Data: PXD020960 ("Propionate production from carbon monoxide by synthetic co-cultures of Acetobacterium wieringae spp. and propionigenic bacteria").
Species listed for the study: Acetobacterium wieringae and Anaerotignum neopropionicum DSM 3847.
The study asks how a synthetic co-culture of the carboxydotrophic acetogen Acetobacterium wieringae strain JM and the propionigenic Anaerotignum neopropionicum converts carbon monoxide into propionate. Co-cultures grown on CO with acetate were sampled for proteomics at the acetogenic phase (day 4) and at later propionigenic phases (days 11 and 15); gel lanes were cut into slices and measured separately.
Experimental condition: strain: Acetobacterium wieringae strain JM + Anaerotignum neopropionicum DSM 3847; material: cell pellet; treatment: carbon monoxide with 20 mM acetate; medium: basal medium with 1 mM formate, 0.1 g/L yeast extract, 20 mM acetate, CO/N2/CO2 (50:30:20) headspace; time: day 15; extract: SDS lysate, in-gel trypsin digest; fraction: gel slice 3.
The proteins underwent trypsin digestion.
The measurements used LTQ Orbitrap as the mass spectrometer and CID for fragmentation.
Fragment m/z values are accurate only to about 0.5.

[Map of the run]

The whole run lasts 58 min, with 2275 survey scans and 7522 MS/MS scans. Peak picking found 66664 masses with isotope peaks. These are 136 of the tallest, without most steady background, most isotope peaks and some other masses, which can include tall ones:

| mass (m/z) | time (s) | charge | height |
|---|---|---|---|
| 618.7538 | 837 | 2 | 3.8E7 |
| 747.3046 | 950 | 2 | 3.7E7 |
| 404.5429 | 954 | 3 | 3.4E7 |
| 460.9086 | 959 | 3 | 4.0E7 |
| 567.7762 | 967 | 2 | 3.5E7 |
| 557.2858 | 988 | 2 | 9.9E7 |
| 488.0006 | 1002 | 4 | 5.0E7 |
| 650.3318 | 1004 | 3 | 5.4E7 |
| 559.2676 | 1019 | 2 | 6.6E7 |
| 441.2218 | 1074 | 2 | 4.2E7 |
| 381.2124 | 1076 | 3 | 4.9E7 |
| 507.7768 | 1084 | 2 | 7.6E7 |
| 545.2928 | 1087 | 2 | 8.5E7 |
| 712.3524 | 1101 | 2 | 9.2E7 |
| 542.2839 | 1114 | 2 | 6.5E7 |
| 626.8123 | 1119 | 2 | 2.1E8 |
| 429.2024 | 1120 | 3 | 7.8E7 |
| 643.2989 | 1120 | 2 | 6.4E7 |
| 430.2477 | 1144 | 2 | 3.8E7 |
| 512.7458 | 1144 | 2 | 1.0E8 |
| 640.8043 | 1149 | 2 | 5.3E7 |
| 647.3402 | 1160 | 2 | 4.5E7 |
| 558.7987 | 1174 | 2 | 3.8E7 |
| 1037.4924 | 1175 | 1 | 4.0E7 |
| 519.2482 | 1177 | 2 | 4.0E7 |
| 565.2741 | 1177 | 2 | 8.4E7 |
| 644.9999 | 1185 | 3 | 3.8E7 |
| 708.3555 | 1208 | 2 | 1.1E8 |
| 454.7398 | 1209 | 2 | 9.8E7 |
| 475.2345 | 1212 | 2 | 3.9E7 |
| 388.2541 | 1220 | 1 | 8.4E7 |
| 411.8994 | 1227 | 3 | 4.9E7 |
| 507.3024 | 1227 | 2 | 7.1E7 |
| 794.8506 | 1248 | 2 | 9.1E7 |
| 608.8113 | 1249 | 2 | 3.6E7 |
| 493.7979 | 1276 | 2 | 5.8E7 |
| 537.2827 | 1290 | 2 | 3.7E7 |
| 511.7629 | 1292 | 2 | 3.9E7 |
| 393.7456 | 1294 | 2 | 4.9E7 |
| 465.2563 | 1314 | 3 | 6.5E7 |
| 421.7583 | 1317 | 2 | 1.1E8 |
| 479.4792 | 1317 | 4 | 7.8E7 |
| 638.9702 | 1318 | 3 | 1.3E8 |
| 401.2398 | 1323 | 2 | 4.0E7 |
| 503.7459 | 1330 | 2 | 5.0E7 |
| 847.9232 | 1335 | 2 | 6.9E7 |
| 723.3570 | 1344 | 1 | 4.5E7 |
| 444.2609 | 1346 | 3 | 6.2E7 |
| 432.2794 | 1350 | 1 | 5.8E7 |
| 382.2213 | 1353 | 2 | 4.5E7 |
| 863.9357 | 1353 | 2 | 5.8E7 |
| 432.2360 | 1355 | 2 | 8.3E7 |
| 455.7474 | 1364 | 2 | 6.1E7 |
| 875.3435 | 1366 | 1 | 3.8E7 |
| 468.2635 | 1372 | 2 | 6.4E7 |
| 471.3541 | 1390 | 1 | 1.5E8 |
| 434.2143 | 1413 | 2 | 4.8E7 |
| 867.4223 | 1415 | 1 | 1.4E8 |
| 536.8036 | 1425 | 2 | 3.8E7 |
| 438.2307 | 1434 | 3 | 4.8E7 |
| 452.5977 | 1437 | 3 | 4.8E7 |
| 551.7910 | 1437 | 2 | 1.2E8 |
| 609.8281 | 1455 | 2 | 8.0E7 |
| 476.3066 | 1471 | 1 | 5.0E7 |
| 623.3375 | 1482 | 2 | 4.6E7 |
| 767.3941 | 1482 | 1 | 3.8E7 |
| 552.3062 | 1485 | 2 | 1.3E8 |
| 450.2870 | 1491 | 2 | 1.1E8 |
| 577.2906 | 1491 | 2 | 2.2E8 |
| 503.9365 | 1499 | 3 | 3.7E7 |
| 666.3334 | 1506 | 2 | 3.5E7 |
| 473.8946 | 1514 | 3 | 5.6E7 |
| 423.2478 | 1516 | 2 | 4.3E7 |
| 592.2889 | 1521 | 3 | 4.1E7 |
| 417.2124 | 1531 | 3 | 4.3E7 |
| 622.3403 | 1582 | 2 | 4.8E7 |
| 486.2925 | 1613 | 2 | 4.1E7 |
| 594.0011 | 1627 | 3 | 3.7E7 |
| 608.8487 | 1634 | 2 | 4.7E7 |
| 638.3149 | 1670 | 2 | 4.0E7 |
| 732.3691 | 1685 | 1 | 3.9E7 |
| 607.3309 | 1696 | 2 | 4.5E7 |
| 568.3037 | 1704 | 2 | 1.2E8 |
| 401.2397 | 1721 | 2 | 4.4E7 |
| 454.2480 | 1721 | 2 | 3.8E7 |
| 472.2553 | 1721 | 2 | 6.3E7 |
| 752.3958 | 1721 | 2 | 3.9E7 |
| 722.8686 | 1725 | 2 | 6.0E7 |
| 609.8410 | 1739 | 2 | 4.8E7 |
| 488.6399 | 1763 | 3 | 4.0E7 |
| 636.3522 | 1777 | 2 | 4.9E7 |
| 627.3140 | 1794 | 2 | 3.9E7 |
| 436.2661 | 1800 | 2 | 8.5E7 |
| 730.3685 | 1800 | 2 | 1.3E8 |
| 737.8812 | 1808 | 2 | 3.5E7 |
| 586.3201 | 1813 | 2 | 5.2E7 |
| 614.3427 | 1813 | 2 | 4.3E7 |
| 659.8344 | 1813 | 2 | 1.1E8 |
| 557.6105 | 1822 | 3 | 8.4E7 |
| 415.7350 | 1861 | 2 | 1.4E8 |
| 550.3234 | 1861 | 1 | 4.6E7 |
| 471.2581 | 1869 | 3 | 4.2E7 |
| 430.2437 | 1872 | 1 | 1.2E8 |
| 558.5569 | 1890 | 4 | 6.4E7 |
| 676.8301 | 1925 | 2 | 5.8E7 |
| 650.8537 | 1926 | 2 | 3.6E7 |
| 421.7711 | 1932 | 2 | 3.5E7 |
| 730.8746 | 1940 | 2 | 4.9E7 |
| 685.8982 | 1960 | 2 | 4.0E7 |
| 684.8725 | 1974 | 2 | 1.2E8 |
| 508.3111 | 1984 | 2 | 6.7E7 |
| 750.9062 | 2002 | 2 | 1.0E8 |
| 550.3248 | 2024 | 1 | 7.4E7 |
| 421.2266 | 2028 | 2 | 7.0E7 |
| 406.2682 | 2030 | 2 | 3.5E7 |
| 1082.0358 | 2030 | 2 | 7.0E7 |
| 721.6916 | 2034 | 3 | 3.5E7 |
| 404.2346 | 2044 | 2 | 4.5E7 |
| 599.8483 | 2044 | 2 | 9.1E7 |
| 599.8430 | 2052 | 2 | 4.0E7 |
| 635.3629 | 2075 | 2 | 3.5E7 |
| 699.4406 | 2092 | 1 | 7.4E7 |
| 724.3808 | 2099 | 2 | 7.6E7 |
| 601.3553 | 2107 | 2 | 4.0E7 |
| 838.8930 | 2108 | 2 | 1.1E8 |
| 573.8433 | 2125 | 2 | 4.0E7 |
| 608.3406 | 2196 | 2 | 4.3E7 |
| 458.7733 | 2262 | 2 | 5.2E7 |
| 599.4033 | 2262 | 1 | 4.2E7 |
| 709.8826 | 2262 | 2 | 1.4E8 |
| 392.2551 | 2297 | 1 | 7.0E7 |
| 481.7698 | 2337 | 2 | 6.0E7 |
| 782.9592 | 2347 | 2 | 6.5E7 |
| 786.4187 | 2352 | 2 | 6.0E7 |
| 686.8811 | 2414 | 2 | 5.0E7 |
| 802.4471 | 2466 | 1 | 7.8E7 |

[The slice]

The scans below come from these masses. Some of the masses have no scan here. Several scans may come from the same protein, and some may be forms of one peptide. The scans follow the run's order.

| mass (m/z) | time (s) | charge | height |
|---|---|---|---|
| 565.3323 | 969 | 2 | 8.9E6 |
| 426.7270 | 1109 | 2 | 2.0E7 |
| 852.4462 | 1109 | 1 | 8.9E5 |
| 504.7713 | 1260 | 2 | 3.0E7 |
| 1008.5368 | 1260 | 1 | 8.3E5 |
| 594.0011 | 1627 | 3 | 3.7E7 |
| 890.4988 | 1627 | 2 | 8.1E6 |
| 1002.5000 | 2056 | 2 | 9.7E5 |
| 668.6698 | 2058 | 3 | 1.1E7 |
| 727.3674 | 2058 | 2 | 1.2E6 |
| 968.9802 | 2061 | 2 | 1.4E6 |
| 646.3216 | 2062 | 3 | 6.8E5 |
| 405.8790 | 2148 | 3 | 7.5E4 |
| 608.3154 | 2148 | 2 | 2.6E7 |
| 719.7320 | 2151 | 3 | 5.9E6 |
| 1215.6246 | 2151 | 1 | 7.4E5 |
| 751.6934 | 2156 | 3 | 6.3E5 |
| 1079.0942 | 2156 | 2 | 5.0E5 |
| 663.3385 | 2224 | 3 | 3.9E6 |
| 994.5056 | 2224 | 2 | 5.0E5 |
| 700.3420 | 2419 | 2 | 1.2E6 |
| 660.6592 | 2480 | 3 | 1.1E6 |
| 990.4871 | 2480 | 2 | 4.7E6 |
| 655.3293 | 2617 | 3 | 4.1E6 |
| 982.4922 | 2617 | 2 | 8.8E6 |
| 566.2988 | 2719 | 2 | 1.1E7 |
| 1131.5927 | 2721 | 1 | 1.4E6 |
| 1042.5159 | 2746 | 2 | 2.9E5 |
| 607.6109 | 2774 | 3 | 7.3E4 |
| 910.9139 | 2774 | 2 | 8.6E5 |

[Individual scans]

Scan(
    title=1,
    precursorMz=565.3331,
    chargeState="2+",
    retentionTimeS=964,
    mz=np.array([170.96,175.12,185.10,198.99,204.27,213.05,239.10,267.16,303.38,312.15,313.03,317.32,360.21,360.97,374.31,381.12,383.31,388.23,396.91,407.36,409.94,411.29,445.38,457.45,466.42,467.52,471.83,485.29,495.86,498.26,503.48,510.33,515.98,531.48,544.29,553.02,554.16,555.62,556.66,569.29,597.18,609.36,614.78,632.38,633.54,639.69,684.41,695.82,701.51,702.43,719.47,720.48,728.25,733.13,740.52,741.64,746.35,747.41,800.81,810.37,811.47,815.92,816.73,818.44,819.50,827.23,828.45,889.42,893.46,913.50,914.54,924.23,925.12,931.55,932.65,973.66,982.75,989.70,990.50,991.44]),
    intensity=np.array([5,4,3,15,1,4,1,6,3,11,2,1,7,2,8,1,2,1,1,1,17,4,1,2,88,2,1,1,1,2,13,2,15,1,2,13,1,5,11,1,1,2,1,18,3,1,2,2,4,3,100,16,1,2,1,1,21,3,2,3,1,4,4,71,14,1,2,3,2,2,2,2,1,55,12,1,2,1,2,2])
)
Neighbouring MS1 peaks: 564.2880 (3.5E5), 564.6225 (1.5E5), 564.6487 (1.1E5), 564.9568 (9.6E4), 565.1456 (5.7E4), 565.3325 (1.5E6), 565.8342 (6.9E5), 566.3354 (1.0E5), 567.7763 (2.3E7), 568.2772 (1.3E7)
Shortlist:
  VVIVSEEAKR: very high, 99%
Source protein: Alpha-ketoacid dehydrogenase subunit beta (FXB42_07615, A0A5D0WNH7, Acetobacterium wieringae)
Interpreted peaks: y1 at 175.12; b2 at 198.99; y2 at 303.38; b3 at 312.15; y6++ at 360.21; y3 at 374.31; y7++ at 409.94; b4 at 411.29; y8++ at 466.42; b5 at 498.26; y4 at 503.48; y9++ at 515.98; p-H2O++ at 556.66; y5 at 632.38; y5 iso1 at 633.54; y6-H2O at 701.51; y6 at 719.47; y6 iso1 at 720.48; y7 at 818.44; y7 iso1 at 819.50; y8 at 931.55; y8 iso1 at 932.65

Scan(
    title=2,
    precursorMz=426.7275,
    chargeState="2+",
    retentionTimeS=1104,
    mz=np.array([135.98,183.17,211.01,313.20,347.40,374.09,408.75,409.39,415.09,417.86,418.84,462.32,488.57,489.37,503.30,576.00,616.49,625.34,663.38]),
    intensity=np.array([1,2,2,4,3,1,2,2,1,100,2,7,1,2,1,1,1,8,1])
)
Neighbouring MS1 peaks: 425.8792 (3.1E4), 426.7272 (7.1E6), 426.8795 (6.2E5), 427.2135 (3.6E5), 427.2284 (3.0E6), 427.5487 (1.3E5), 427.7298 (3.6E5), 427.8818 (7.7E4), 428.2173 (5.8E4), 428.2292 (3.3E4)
Shortlist:
  QVYDSLK: very high, 99%
Source protein: Alpha-ketoacid dehydrogenase subunit beta (FXB42_07615, A0A5D0WNH7, Acetobacterium wieringae)
Interpreted peaks: b2-NH3 at 211.01; y5++ at 313.20; y3 at 347.40; p-H2O++ at 417.86; y4 at 462.32; y5 at 625.34

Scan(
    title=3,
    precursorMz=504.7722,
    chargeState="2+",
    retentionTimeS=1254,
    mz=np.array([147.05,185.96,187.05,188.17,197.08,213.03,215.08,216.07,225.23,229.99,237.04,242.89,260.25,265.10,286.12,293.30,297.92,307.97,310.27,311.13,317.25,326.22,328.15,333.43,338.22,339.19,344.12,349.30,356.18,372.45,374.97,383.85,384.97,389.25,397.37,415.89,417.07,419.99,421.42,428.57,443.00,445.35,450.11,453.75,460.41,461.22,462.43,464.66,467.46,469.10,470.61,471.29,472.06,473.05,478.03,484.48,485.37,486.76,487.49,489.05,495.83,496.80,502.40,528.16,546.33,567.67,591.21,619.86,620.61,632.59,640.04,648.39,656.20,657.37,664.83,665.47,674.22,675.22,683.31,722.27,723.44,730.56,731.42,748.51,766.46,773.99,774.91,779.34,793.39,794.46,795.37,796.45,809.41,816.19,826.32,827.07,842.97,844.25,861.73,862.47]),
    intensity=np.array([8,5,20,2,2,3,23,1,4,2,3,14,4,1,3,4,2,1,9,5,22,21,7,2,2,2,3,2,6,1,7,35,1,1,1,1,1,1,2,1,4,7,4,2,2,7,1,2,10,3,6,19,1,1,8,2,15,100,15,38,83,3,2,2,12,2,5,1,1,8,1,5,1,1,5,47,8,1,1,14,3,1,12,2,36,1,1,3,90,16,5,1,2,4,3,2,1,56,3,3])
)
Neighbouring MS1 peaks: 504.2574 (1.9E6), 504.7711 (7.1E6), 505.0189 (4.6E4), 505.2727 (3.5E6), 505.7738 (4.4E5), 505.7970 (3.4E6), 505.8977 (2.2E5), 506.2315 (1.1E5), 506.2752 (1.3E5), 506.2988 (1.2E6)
Shortlist:
  ELTYGQGIK: very high, 99%
Source protein: Alpha-ketoacid dehydrogenase subunit beta (FXB42_07615, A0A5D0WNH7, Acetobacterium wieringae)
Interpreted peaks: y1 at 147.05; a2 at 215.08; b2-H2O at 225.23; y2 at 260.25; y3 at 317.25; b3-H2O at 326.22; b3 at 344.12; y7++ at 383.85; y4 at 445.35; y5-NH3 at 485.37; p-H2O++ at 495.83; b5-H2O at 546.33; y6-NH3 at 648.39; y6 at 665.47; b7-H2O at 731.42; y7 at 766.46

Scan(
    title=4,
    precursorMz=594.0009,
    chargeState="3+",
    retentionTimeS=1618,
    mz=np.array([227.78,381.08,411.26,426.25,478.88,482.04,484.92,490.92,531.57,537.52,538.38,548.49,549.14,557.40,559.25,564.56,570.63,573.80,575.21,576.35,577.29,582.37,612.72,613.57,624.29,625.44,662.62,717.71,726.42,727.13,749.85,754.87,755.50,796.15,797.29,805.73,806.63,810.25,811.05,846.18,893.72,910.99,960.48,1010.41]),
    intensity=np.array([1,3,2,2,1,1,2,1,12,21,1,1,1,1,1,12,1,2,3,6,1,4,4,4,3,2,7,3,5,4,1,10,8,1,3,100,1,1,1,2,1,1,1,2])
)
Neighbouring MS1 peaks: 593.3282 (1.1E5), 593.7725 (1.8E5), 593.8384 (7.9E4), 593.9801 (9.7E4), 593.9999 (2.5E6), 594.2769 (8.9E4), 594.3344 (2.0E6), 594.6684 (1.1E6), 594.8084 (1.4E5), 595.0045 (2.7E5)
Shortlist:
  AVTGQVEDEVKPIPLGK: very high, 99%
Source protein: Alpha-ketoacid dehydrogenase subunit beta (FXB42_07615, A0A5D0WNH7, Acetobacterium wieringae)
Interpreted peaks: y13+++ at 484.92; y15-H2O+++ at 531.57; y15+++ at 537.52; y16-H2O+++ at 564.56; y11++ at 612.72; y6 at 624.29; y6 iso1 at 625.44; y12++ at 662.62; y13++ at 726.42; y14++ at 754.87; y15++ at 805.73; y16-H2O++ at 846.18; b10-H2O at 1010.41

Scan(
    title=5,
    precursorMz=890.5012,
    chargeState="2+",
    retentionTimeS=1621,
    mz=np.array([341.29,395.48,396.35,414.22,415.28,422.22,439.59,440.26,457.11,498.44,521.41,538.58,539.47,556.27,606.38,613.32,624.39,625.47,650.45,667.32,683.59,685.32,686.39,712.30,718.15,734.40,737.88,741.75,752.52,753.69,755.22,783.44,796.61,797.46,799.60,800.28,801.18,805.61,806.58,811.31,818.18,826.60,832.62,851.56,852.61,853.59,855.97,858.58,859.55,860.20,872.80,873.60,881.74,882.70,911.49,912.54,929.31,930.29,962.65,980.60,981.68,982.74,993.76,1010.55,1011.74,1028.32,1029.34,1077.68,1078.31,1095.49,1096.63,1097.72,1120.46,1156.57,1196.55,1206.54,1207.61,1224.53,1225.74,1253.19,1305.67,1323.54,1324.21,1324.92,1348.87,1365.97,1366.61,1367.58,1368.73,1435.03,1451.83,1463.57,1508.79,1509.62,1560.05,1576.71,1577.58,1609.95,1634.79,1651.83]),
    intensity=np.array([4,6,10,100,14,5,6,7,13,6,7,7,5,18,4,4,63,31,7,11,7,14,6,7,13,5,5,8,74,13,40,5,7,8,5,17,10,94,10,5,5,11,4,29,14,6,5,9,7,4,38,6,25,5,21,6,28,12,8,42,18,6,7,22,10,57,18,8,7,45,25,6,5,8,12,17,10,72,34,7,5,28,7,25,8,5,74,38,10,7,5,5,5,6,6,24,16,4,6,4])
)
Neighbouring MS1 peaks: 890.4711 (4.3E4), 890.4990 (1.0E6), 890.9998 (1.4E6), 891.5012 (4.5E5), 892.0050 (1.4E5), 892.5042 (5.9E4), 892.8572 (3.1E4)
Same neutral mass as scan 4, at another charge and at about the same time. Recurring here: scan 4's y6, y14++ and y15++.
Shortlist:
  AVTGQVEDEVKPIPLGK: very high, 99%
Source protein: Alpha-ketoacid dehydrogenase subunit beta (FXB42_07615, A0A5D0WNH7, Acetobacterium wieringae)
Interpreted peaks: y4 at 414.22; y4 iso1 at 415.28; b5-NH3 at 440.26; b5 at 457.11; b6 at 556.27; y6-H2O at 606.38; y6 at 624.39; y6 iso1 at 625.47; b7-H2O at 667.32; b7 at 685.32; b7 iso1 at 686.39; y7-H2O at 734.40; y7 at 752.52; y7 iso1 at 753.69; y14++ at 755.22; b8 at 800.28; b8 iso1 at 801.18; y15++ at 805.61; y8 at 851.56; y8 iso1 at 852.61; b9 at 929.31; b9 iso1 at 930.29; y9 at 980.60; y9 iso1 at 981.68; b10 at 1028.32; b10 iso1 at 1029.34; y10 at 1095.49; y10 iso1 at 1096.63; b11 at 1156.57; y11-H2O at 1206.54; y11-H2O iso1 at 1207.61; y11 at 1224.53; y12-H2O at 1305.67; y12 at 1323.54; b13 at 1366.61; b13 iso1 at 1367.58; y13 at 1451.83; b14 at 1463.57; y14 at 1508.79; b15 at 1576.71; b15 iso1 at 1577.58; y15 at 1609.95

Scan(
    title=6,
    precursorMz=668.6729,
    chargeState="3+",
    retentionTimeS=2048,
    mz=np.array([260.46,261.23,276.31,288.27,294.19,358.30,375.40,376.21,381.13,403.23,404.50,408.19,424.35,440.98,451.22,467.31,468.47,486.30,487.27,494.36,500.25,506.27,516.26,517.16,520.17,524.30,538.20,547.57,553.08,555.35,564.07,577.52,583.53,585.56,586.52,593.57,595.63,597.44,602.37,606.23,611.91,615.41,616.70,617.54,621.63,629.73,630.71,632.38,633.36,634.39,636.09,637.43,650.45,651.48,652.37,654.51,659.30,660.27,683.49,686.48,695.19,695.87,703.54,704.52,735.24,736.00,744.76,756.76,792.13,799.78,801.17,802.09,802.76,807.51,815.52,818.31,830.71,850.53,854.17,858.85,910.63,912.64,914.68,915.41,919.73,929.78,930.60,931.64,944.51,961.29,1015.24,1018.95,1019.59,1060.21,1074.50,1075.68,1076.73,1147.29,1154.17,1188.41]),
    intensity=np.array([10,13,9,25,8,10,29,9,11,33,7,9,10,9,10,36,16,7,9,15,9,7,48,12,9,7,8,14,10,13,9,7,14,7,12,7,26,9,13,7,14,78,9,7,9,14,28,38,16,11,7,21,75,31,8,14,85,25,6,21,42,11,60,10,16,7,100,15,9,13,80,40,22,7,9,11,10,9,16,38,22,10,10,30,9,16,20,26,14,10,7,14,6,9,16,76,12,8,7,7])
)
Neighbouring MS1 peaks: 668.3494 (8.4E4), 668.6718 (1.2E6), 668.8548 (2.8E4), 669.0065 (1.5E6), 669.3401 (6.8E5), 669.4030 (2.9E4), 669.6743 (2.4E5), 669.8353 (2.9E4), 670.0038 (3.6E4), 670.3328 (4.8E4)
Shortlist:
  AAEM(+15.99)LEKDGIDAEVIDLR: very high, 99%
Source protein: Alpha-ketoacid dehydrogenase subunit beta (FXB42_07615, A0A5D0WNH7, Acetobacterium wieringae)
Interpreted peaks: y2 at 288.27; y3 at 403.23; y4 at 516.26; y4 iso1 at 517.16; y5-H2O at 597.44; y5 at 615.41; b12++ at 630.71; b13-H2O++ at 686.48; b13++ at 695.19; b14++ at 744.76; b15++ at 801.17; y7 at 815.52; b16++ at 858.85; b17++ at 915.41; y8 at 930.60; y16++ at 931.64; b10 at 1074.50

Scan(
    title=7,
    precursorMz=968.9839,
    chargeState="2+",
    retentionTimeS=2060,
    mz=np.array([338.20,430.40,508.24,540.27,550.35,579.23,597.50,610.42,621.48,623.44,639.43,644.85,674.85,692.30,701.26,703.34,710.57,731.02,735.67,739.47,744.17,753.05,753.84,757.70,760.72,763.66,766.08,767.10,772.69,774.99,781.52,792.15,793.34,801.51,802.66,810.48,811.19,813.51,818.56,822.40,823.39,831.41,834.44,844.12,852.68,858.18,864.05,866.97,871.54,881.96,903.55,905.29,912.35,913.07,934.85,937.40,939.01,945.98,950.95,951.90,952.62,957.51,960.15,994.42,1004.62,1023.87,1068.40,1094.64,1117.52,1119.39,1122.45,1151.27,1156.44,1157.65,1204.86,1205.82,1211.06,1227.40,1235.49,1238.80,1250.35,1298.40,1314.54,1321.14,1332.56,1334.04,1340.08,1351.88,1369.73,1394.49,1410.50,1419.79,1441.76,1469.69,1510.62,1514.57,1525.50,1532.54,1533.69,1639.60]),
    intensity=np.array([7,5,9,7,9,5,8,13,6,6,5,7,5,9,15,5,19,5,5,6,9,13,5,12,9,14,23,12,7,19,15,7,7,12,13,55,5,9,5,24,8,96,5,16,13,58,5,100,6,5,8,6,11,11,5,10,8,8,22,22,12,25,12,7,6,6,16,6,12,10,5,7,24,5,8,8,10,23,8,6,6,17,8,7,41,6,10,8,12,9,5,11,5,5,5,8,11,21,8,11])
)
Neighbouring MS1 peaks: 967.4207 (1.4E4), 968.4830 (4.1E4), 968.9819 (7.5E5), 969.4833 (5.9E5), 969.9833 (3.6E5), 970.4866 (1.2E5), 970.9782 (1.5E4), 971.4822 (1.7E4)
Shortlist:
  LPSGGGVAAAAQHSQSLEAW: very high, 99%
Source protein: Alpha-ketoacid dehydrogenase subunit beta (FXB42_07615, A0A5D0WNH7, Acetobacterium wieringae)
Interpreted peaks: a7 at 540.27; b7-H2O or b13-H2O++ at 550.35; b8 at 639.43; b9-H2O at 692.30; b10 at 781.52; b18++ at 831.41; b11-H2O at 834.44; y18++ at 864.05; b19++ at 866.97; y19++ at 912.35; y8 at 957.51; p-H2O++ at 960.15; y9-NH3 at 1068.40; b13 at 1117.52; y10 at 1156.44; y11 at 1227.40; y12 at 1298.40; b15-H2O at 1314.54; b15 at 1332.56; y13 at 1369.73; b16 at 1419.79; b17-H2O at 1514.57; y15 at 1525.50; b17 at 1532.54; b17 iso1 at 1533.69; y17 at 1639.60

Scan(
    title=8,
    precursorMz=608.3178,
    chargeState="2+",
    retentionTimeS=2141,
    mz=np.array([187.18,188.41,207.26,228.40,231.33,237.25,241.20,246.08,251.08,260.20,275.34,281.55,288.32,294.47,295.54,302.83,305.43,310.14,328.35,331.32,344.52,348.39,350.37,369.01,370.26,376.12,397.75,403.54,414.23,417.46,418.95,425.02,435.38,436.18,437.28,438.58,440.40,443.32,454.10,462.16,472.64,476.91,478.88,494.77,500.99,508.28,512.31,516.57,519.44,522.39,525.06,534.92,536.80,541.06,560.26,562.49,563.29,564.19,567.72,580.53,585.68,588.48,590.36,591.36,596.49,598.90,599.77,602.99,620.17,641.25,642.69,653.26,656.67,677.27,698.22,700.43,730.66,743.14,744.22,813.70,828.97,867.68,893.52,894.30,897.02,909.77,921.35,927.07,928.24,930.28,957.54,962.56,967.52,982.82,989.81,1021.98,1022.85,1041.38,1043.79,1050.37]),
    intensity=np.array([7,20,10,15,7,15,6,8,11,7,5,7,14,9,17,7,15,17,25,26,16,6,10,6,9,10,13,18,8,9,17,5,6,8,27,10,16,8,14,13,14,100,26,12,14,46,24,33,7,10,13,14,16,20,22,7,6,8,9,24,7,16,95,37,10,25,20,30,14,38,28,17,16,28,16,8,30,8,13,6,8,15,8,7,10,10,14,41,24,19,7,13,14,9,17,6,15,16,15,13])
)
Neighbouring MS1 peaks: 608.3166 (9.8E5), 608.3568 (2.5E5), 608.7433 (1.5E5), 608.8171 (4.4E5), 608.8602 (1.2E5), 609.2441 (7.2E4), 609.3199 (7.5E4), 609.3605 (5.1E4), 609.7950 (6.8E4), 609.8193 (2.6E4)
Shortlist:
  DGIDAEVIDLR: high, 90%
Source protein: Alpha-ketoacid dehydrogenase subunit beta (FXB42_07615, A0A5D0WNH7, Acetobacterium wieringae)
Interpreted peaks: y2 at 288.32; y4 at 516.57; b7 at 700.43; y9 at 1043.79

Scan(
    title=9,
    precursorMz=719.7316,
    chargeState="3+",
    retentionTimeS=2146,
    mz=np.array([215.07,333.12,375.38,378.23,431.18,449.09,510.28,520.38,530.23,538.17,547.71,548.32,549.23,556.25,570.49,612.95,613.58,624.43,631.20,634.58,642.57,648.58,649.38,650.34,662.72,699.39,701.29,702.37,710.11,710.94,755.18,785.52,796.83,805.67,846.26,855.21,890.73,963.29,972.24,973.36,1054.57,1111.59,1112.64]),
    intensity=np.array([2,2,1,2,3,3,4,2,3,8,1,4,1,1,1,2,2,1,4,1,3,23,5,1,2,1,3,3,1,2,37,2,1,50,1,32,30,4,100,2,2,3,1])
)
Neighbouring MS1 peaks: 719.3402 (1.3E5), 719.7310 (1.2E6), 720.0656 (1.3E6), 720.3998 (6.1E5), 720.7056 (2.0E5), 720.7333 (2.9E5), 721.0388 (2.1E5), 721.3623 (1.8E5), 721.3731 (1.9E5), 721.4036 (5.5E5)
Against scan 4, the neutral mass is about 377.19 Da heavier. Shared peaks include that scan's y11++, y14++ and y15++.
Shortlist:
  TLYAVTGQVEDEVKPIPLGK: high, 90%
Source protein: Alpha-ketoacid dehydrogenase subunit beta (FXB42_07615, A0A5D0WNH7, Acetobacterium wieringae)
Interpreted peaks: b4-H2O at 431.18; b4 at 449.09; y5-NH3 at 510.28; a5 at 520.38; b5-H2O at 530.23; y11++ at 612.95; b6-H2O at 631.20; y18+++ at 648.58; y14++ at 755.18; y15++ at 805.67; y16++ at 855.21; y17++ at 890.73; y18++ at 972.24

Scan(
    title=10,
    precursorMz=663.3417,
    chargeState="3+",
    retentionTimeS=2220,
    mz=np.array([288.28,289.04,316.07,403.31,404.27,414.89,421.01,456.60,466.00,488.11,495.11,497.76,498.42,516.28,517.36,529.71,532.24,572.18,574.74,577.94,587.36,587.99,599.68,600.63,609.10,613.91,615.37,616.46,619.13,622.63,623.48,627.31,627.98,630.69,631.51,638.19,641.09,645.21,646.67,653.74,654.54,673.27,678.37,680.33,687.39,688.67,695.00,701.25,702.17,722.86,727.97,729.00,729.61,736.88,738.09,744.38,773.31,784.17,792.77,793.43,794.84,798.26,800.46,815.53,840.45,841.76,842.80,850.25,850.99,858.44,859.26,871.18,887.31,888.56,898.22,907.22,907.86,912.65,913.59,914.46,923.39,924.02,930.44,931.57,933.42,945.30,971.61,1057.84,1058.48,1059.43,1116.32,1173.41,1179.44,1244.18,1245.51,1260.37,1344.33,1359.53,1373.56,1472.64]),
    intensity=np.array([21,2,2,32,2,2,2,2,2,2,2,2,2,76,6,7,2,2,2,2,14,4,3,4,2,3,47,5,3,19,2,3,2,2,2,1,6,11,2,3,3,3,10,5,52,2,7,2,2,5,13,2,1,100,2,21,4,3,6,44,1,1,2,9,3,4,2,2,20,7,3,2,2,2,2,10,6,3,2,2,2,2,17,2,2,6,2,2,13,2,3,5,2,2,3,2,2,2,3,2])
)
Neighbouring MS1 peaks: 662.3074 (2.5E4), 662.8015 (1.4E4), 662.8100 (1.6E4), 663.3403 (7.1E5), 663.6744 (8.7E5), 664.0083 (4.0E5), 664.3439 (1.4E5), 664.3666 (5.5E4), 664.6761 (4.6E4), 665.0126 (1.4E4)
Against scan 6, the neutral mass is about 15.99 Da lighter. Recurring here: scan 6's y2, y3, y5, y7 and y8. Shifted by that mass, divided by the ion's charge: scan 6's b10 to 1058.48, b12++ to 622.63, b13++ to 687.39, b16++ to 850.99, b17++ to 907.22.
Shortlist:
  AAEMLEKDGIDAEVIDLR: very high, 99%
Source protein: Alpha-ketoacid dehydrogenase subunit beta (FXB42_07615, A0A5D0WNH7, Acetobacterium wieringae)
Interpreted peaks: y2 at 288.28; y3 at 403.31; y3 iso1 at 404.27; y4 or b5 at 516.28; b11++ at 587.36; y5 at 615.37; y5 iso1 at 616.46; b12++ at 622.63; b6-H2O at 627.31; b6 at 645.21; b13-H2O++ at 678.37; b13++ at 687.39; b14-H2O++ or y13-H2O++ at 727.97; y13++ or b14++ at 736.88; y6 at 744.38; b7 at 773.31; y14++ or b15++ at 793.43; y7 at 815.53; b16++ at 850.99; b8 at 888.56; b17++ at 907.22; y16++ at 923.39; y8 at 930.44; y8 iso1 at 931.57; b9 at 945.30; b10 at 1058.48; b10 iso1 at 1059.43; b11 at 1173.41; b13 at 1373.56

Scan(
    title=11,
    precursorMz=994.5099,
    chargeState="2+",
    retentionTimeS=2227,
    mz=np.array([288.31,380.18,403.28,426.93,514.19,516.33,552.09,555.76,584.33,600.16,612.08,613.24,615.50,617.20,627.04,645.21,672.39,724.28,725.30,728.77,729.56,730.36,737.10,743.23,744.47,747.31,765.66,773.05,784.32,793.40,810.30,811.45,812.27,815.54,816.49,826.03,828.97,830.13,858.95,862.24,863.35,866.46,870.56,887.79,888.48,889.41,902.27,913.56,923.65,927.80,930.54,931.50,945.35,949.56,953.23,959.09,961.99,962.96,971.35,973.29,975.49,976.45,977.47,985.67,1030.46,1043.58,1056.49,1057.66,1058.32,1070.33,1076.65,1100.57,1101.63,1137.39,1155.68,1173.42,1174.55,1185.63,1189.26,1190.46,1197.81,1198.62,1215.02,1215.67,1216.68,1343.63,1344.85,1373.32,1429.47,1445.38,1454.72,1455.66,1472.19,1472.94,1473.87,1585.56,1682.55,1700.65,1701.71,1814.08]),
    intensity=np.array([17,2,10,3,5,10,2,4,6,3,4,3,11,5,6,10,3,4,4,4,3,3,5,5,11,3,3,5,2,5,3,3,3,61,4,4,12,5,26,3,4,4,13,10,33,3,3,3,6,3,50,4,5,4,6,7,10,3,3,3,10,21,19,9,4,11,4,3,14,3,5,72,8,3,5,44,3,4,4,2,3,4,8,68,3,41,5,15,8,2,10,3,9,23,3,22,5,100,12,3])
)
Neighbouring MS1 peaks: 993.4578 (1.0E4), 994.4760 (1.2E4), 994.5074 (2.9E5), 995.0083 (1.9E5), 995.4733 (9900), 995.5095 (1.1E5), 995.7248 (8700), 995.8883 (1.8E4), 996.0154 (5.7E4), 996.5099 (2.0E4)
The same neutral mass as scan 10, at another charge and at about the same time. Recurring here: that scan's b10, b11, y2, y5, y6, y7, y8 and y16++.
Shortlist:
  AAEMLEKDGIDAEVIDLR: very high, 99%
Source protein: Alpha-ketoacid dehydrogenase subunit beta (FXB42_07615, A0A5D0WNH7, Acetobacterium wieringae)
Interpreted peaks: y2 at 288.31; y3 or b4 at 403.28; b5 or y4 at 516.33; y5 at 615.50; a6 at 617.20; b6 at 645.21; y12++ at 672.39; y6 at 744.47; y7 at 815.54; y7 iso1 at 816.49; y15++ at 858.95; b8-H2O at 870.56; b8 at 888.48; b8 iso1 at 889.41; y8-NH3 at 913.56; y16++ at 923.65; y8 at 930.54; y8 iso1 at 931.50; b9 at 945.35; y17++ at 959.09; p-H2O++ at 985.67; y9 at 1043.58; b10 at 1058.32; y10 at 1100.57; y10 iso1 at 1101.63; b11-H2O at 1155.68; b11 at 1173.42; b11 iso1 at 1174.55; y11-NH3 at 1198.62; y11 at 1215.67; y12 at 1343.63; b14-H2O or y13-H2O at 1454.72; y13 or b14 at 1472.94; b15 or y14 at 1585.56; b16 at 1700.65; b16 iso1 at 1701.71; b17 at 1814.08

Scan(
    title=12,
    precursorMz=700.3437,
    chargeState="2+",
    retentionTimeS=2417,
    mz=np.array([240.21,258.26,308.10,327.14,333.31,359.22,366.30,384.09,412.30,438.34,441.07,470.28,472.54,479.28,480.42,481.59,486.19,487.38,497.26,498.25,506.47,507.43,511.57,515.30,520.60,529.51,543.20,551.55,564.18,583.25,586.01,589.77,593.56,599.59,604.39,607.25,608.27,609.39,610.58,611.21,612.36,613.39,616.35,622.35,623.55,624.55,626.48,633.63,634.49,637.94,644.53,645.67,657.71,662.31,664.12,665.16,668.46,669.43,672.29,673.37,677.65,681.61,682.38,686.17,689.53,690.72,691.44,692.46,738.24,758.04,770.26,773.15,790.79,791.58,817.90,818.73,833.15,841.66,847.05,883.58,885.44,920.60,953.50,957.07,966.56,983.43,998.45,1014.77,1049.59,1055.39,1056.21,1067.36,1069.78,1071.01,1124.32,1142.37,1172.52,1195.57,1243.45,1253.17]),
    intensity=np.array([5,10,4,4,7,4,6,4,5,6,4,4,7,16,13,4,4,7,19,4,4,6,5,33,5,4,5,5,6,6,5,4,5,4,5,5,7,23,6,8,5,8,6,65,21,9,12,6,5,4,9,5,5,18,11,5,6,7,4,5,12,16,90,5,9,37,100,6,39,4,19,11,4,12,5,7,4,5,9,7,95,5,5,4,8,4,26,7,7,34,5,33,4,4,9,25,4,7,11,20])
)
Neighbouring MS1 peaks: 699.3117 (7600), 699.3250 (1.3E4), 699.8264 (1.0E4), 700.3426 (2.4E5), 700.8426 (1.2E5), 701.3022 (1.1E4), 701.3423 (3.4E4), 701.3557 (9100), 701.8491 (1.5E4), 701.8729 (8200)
Shortlist:
  GVTSGLFEEFGEK: very high, 99%
Source protein: Alpha-ketoacid dehydrogenase subunit beta (FXB42_07615, A0A5D0WNH7, Acetobacterium wieringae)
Interpreted peaks: b3-H2O at 240.21; b3 at 258.26; b4-H2O at 327.14; y3 at 333.31; b5-H2O at 384.09; b6-H2O at 497.26; b6-H2O iso1 at 498.25; b6 at 515.30; y5 at 609.39; y5 iso1 at 610.58; y11-H2O++ at 613.39; y11++ at 622.35; b7 at 662.31; p-H2O++ at 691.44; y6 at 738.24; b8 at 791.58; y7 at 885.44; y8 at 998.45; b10-H2O at 1049.59; y9 at 1055.39; y9 iso1 at 1056.21; b10 at 1067.36; b11 at 1124.32; y10 at 1142.37; y11 at 1243.45

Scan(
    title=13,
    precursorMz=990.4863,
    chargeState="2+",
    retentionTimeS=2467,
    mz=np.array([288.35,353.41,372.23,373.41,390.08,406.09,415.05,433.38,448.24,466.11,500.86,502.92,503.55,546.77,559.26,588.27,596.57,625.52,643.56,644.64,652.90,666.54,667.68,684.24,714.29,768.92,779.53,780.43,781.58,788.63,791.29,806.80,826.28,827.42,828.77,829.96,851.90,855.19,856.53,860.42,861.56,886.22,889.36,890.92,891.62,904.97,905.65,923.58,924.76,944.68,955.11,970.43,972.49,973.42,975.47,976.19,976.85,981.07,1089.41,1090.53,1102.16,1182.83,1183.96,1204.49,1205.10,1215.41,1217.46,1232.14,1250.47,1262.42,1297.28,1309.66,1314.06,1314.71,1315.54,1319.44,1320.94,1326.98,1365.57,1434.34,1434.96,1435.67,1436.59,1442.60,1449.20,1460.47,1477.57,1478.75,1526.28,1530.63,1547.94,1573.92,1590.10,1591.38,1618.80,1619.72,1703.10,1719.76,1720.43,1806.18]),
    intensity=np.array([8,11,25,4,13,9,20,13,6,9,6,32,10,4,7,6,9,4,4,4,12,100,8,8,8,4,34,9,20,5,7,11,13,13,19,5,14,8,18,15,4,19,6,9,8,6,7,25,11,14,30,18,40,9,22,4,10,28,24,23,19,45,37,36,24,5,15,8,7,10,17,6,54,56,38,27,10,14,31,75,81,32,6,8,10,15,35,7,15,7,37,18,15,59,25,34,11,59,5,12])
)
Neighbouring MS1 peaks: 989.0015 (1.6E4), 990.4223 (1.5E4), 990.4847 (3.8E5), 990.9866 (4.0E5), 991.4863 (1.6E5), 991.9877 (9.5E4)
Shortlist:
  M(+15.99)LTAIDDDNPVIYLENK: very high, 99%
Source protein: Alpha-ketoacid dehydrogenase subunit beta (FXB42_07615, A0A5D0WNH7, Acetobacterium wieringae)
Interpreted peaks: y3-H2O at 372.23; y3-H2O iso1 at 373.41; y3 at 390.08; b4-H2O at 415.05; b4 at 433.38; y5 at 666.54; y5 iso1 at 667.68; y6 at 779.53; y6 iso1 at 780.43; y7-H2O or y15++ at 860.42; y8 at 975.47; y9 at 1089.41; y10 at 1204.49; b12 at 1314.71; b12 iso1 at 1315.54; y11 at 1319.44; y12 at 1434.96; b13-NH3 at 1460.47; b13 at 1477.57; b13 iso1 at 1478.75; y13-NH3 at 1530.63; y13 at 1547.94; y14 at 1618.80; y15 at 1719.76

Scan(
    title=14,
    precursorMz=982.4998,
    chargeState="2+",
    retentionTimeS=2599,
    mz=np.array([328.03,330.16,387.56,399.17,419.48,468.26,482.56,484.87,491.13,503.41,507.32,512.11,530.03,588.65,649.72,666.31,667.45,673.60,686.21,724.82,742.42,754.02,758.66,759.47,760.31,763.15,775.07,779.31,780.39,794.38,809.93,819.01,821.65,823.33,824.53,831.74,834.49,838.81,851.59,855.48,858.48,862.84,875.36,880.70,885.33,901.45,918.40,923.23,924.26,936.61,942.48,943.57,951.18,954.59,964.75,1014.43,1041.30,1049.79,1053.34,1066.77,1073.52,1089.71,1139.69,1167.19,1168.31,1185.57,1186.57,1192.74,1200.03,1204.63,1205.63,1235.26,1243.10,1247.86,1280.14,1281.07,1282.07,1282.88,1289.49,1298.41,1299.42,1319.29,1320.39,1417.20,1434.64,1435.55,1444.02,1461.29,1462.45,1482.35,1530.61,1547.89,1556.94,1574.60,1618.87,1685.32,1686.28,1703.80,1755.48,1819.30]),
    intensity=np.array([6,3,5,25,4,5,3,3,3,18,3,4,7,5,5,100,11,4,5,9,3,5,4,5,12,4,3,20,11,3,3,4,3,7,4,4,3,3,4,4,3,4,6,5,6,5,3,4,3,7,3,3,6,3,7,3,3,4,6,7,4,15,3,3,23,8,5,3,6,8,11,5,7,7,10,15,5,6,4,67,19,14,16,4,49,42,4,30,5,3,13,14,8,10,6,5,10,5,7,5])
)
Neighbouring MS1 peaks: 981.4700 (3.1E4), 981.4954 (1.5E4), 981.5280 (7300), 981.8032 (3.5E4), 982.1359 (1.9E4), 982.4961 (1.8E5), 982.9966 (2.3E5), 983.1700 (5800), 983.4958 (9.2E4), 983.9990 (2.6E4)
Relative to scan 13, this peptide measures about 15.97 Da lighter. Recurring here: scan 13's y5, y6, y9, y10, y12, y13 and y14. Shifted by that mass: that scan's b12 to 1298.41.
Shortlist:
  MLTAIDDDNPVIYLENK: high, 90%
Source protein: Alpha-ketoacid dehydrogenase subunit beta (FXB42_07615, A0A5D0WNH7, Acetobacterium wieringae)
Interpreted peaks: b3-H2O at 328.03; b4-H2O at 399.17; y4 at 503.41; b5-H2O at 512.11; y5 at 666.31; y5 iso1 at 667.45; b7-H2O at 742.42; b7 at 760.31; y6 at 779.31; y6 iso1 at 780.39; y14++ at 809.93; b8 at 875.36; y9 at 1089.71; b11-NH3 at 1168.31; b11 at 1185.57; y10 at 1204.63; b12 at 1298.41; b12 iso1 at 1299.42; y12 at 1434.64; y12 iso1 at 1435.55; y13-NH3 at 1530.61; y13 at 1547.89; b14 at 1574.60; y14 at 1618.87; b15 at 1703.80

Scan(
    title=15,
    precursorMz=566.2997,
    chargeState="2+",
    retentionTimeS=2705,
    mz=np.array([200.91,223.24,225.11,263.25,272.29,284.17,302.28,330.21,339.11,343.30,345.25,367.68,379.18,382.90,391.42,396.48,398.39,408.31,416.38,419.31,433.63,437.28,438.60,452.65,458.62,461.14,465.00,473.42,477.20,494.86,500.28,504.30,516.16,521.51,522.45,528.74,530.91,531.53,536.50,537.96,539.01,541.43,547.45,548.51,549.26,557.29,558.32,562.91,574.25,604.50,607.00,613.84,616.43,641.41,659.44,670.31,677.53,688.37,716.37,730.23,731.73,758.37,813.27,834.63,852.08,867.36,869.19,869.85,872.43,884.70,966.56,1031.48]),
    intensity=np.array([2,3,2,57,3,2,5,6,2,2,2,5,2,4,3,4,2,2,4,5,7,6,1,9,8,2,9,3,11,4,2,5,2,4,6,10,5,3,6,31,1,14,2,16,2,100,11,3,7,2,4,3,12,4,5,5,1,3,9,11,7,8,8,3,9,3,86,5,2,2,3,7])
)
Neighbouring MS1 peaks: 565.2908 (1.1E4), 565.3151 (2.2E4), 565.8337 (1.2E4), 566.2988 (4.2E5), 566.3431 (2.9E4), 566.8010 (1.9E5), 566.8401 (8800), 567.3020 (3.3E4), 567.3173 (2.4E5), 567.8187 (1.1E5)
Shortlist:
  VC(+57.02)ALNTPIPF: very high, 99%
Source protein: Alpha-ketoacid dehydrogenase subunit beta (FXB42_07615, A0A5D0WNH7, Acetobacterium wieringae)
Interpreted peaks: y2 at 263.25; y4 at 473.42; b5-NH3 at 541.43; p-H2O++ at 557.29; y5 at 574.25; b6-H2O at 641.41; b6 at 659.44; y6-H2O at 670.31; y6 at 688.37; b8 at 869.19; b9 at 966.56

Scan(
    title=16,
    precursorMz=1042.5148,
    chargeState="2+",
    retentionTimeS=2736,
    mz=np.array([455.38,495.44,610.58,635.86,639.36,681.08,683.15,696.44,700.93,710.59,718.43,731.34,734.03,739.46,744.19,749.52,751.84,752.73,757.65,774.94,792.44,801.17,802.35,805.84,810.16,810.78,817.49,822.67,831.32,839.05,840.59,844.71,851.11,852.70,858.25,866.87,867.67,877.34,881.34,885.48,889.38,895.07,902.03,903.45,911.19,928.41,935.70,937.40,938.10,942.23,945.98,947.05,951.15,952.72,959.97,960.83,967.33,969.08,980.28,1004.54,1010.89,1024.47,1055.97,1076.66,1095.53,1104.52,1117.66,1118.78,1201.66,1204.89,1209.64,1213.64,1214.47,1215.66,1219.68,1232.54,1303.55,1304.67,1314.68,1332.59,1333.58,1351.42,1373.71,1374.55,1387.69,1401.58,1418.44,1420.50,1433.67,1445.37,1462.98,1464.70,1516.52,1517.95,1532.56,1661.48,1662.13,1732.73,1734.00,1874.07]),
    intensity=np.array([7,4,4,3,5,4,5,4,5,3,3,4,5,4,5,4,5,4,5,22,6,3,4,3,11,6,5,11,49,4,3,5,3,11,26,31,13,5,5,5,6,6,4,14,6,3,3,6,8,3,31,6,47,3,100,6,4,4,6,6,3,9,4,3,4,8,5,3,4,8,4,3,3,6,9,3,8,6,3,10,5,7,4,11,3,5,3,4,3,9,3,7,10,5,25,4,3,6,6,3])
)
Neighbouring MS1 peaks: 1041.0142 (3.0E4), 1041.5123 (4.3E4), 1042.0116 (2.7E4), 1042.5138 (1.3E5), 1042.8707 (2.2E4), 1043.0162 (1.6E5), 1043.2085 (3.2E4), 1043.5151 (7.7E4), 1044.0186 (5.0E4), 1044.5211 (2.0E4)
Compared with scan 7, this peptide measures about 147.06 Da heavier. Shared peaks include that scan's b8, b13, b15, b17, b18++ and b19++. Moved by the same mass: scan 7's y8 to 1104.52 (y9 here), y10 to 1303.55 (y11 here), y11 to 1374.55 (y12 here), y12 to 1445.37 (y13 here), y13 to 1516.52 (y14 here).
Shortlist:
  LPSGGGVAAAAQHSQSLEAWF: very high, 99%
Source protein: Alpha-ketoacid dehydrogenase subunit beta (FXB42_07615, A0A5D0WNH7, Acetobacterium wieringae)
Interpreted peaks: b8 at 639.36; b18++ at 831.32; b19++ at 866.87; b20-H2O++ at 951.15; b20++ at 959.97; y8 at 967.33; y9 at 1104.52; b13 at 1117.66; b13 iso1 at 1118.78; y10-H2O at 1214.47; y10 at 1232.54; y11 at 1303.55; b15-H2O at 1314.68; b15 at 1332.59; b15 iso1 at 1333.58; y12 at 1374.55; b16-H2O at 1401.58; y13 at 1445.37; y14 at 1516.52; b17 at 1532.56; b19 at 1732.73

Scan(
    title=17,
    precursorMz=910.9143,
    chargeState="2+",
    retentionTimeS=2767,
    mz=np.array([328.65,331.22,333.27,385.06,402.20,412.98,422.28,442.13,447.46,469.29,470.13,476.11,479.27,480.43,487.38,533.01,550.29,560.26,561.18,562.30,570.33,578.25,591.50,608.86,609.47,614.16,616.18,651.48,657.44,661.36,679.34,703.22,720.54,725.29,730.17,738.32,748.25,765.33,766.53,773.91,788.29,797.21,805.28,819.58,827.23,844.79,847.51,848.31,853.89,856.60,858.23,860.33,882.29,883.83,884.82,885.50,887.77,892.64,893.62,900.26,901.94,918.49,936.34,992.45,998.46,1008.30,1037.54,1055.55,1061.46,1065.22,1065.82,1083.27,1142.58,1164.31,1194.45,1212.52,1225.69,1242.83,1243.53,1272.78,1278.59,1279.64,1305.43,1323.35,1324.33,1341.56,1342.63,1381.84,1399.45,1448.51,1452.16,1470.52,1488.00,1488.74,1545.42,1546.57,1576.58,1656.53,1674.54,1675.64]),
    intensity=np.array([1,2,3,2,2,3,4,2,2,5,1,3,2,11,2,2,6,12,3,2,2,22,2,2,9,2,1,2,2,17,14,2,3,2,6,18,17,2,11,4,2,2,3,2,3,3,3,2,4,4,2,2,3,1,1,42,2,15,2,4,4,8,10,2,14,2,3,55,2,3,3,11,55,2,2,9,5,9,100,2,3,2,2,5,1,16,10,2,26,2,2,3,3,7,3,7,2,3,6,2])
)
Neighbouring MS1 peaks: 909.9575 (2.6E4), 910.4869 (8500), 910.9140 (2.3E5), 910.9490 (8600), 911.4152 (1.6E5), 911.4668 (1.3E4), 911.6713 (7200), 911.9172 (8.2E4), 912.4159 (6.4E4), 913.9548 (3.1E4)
Relative to scan 12, this peptide measures about 421.14 Da heavier. Recurring here: scan 12's y3, y5, y6, y7, y8, y9, y10 and y11. Shifted by that mass: scan 12's b3 to 679.34 (b7 here), b6 to 936.34 (b10 here), b7 to 1083.27 (b11 here), b8 to 1212.52 (b12 here), b10 to 1488.74 (b14 here).
Shortlist:
  GGC(+57.02)FGVTSGLFEEFGEK: very high, 99%
Source protein: Alpha-ketoacid dehydrogenase subunit beta (FXB42_07615, A0A5D0WNH7, Acetobacterium wieringae)
Interpreted peaks: y3 at 333.27; b4 at 422.28; b5 at 479.27; y4 at 480.43; a6 at 550.29; b6-H2O at 560.26; b6-H2O iso1 at 561.18; b6 at 578.25; y5 at 609.47; b7-H2O at 661.36; b7 at 679.34; y6 at 738.32; b8-H2O at 748.25; b8 at 766.53; y14++ at 773.91; b9-H2O at 805.28; y15++ at 853.89; y7 at 885.50; p-H2O++ at 901.94; b10-H2O at 918.49; b10 at 936.34; y8 at 998.46; y9-H2O at 1037.54; y9 at 1055.55; b11 at 1083.27; y10 at 1142.58; b12-H2O at 1194.45; b12 at 1212.52; y11-H2O at 1225.69; y11 at 1243.53; b13 at 1341.56; y13 at 1399.45; b14-H2O at 1470.52; b14 at 1488.74; b16 at 1674.54; b16 iso1 at 1675.64

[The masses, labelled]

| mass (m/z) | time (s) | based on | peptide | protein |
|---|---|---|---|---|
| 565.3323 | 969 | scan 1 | VVIVSEEAKR | Alpha-ketoacid dehydrogenase subunit beta (A0A5D0WNH7) |
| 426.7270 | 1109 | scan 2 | QVYDSLK | Alpha-ketoacid dehydrogenase subunit beta (A0A5D0WNH7) |
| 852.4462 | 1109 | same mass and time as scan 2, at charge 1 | QVYDSLK | Alpha-ketoacid dehydrogenase subunit beta (A0A5D0WNH7) |
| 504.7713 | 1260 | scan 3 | ELTYGQGIK | Alpha-ketoacid dehydrogenase subunit beta (A0A5D0WNH7) |
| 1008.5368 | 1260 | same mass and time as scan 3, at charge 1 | ELTYGQGIK | Alpha-ketoacid dehydrogenase subunit beta (A0A5D0WNH7) |
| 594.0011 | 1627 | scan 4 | AVTGQVEDEVKPIPLGK | Alpha-ketoacid dehydrogenase subunit beta (A0A5D0WNH7) |
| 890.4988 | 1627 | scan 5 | AVTGQVEDEVKPIPLGK | Alpha-ketoacid dehydrogenase subunit beta (A0A5D0WNH7) |
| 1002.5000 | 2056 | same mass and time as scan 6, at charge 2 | AAEM(+15.99)LEKDGIDAEVIDLR | Alpha-ketoacid dehydrogenase subunit beta (A0A5D0WNH7) |
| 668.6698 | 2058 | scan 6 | AAEM(+15.99)LEKDGIDAEVIDLR | Alpha-ketoacid dehydrogenase subunit beta (A0A5D0WNH7) |
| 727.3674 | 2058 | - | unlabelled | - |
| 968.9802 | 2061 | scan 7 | LPSGGGVAAAAQHSQSLEAW | Alpha-ketoacid dehydrogenase subunit beta (A0A5D0WNH7) |
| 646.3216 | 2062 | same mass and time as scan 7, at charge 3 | LPSGGGVAAAAQHSQSLEAW | Alpha-ketoacid dehydrogenase subunit beta (A0A5D0WNH7) |
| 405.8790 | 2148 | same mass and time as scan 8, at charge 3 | DGIDAEVIDLR | Alpha-ketoacid dehydrogenase subunit beta (A0A5D0WNH7) |
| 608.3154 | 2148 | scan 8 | DGIDAEVIDLR | Alpha-ketoacid dehydrogenase subunit beta (A0A5D0WNH7) |
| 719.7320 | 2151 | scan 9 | TLYAVTGQVEDEVKPIPLGK | Alpha-ketoacid dehydrogenase subunit beta (A0A5D0WNH7) |
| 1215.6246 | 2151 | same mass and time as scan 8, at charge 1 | DGIDAEVIDLR | Alpha-ketoacid dehydrogenase subunit beta (A0A5D0WNH7) |
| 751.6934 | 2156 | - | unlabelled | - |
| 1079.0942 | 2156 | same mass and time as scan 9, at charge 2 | TLYAVTGQVEDEVKPIPLGK | Alpha-ketoacid dehydrogenase subunit beta (A0A5D0WNH7) |
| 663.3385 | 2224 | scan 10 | AAEMLEKDGIDAEVIDLR | Alpha-ketoacid dehydrogenase subunit beta (A0A5D0WNH7) |
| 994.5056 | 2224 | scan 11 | AAEMLEKDGIDAEVIDLR | Alpha-ketoacid dehydrogenase subunit beta (A0A5D0WNH7) |
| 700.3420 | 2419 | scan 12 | GVTSGLFEEFGEK | Alpha-ketoacid dehydrogenase subunit beta (A0A5D0WNH7) |
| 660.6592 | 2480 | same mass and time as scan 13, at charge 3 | M(+15.99)LTAIDDDNPVIYLENK | Alpha-ketoacid dehydrogenase subunit beta (A0A5D0WNH7) |
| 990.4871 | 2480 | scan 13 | M(+15.99)LTAIDDDNPVIYLENK | Alpha-ketoacid dehydrogenase subunit beta (A0A5D0WNH7) |
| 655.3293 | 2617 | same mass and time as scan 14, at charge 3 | MLTAIDDDNPVIYLENK | Alpha-ketoacid dehydrogenase subunit beta (A0A5D0WNH7) |
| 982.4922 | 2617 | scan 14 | MLTAIDDDNPVIYLENK | Alpha-ketoacid dehydrogenase subunit beta (A0A5D0WNH7) |
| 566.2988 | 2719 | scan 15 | VC(+57.02)ALNTPIPF | Alpha-ketoacid dehydrogenase subunit beta (A0A5D0WNH7) |
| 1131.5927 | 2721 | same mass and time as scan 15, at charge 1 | VC(+57.02)ALNTPIPF | Alpha-ketoacid dehydrogenase subunit beta (A0A5D0WNH7) |
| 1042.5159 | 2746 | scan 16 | LPSGGGVAAAAQHSQSLEAWF | Alpha-ketoacid dehydrogenase subunit beta (A0A5D0WNH7) |
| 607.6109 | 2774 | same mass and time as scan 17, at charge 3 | GGC(+57.02)FGVTSGLFEEFGEK | Alpha-ketoacid dehydrogenase subunit beta (A0A5D0WNH7) |
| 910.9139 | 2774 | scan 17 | GGC(+57.02)FGVTSGLFEEFGEK | Alpha-ketoacid dehydrogenase subunit beta (A0A5D0WNH7) |

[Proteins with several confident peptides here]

- Scans 1, 2, 3, 4, 5, 6, 7, 8, 9, 10, 11, 12, 13, 14, 15, 16 and 17: 13 peptides of Alpha-ketoacid dehydrogenase subunit beta (FXB42_07615, A0A5D0WNH7, Acetobacterium wieringae). These scans cover residues 3-11, 35-51, 117-137, 158-194, 212-236, 256-265 and 291-300 of its 323 residues.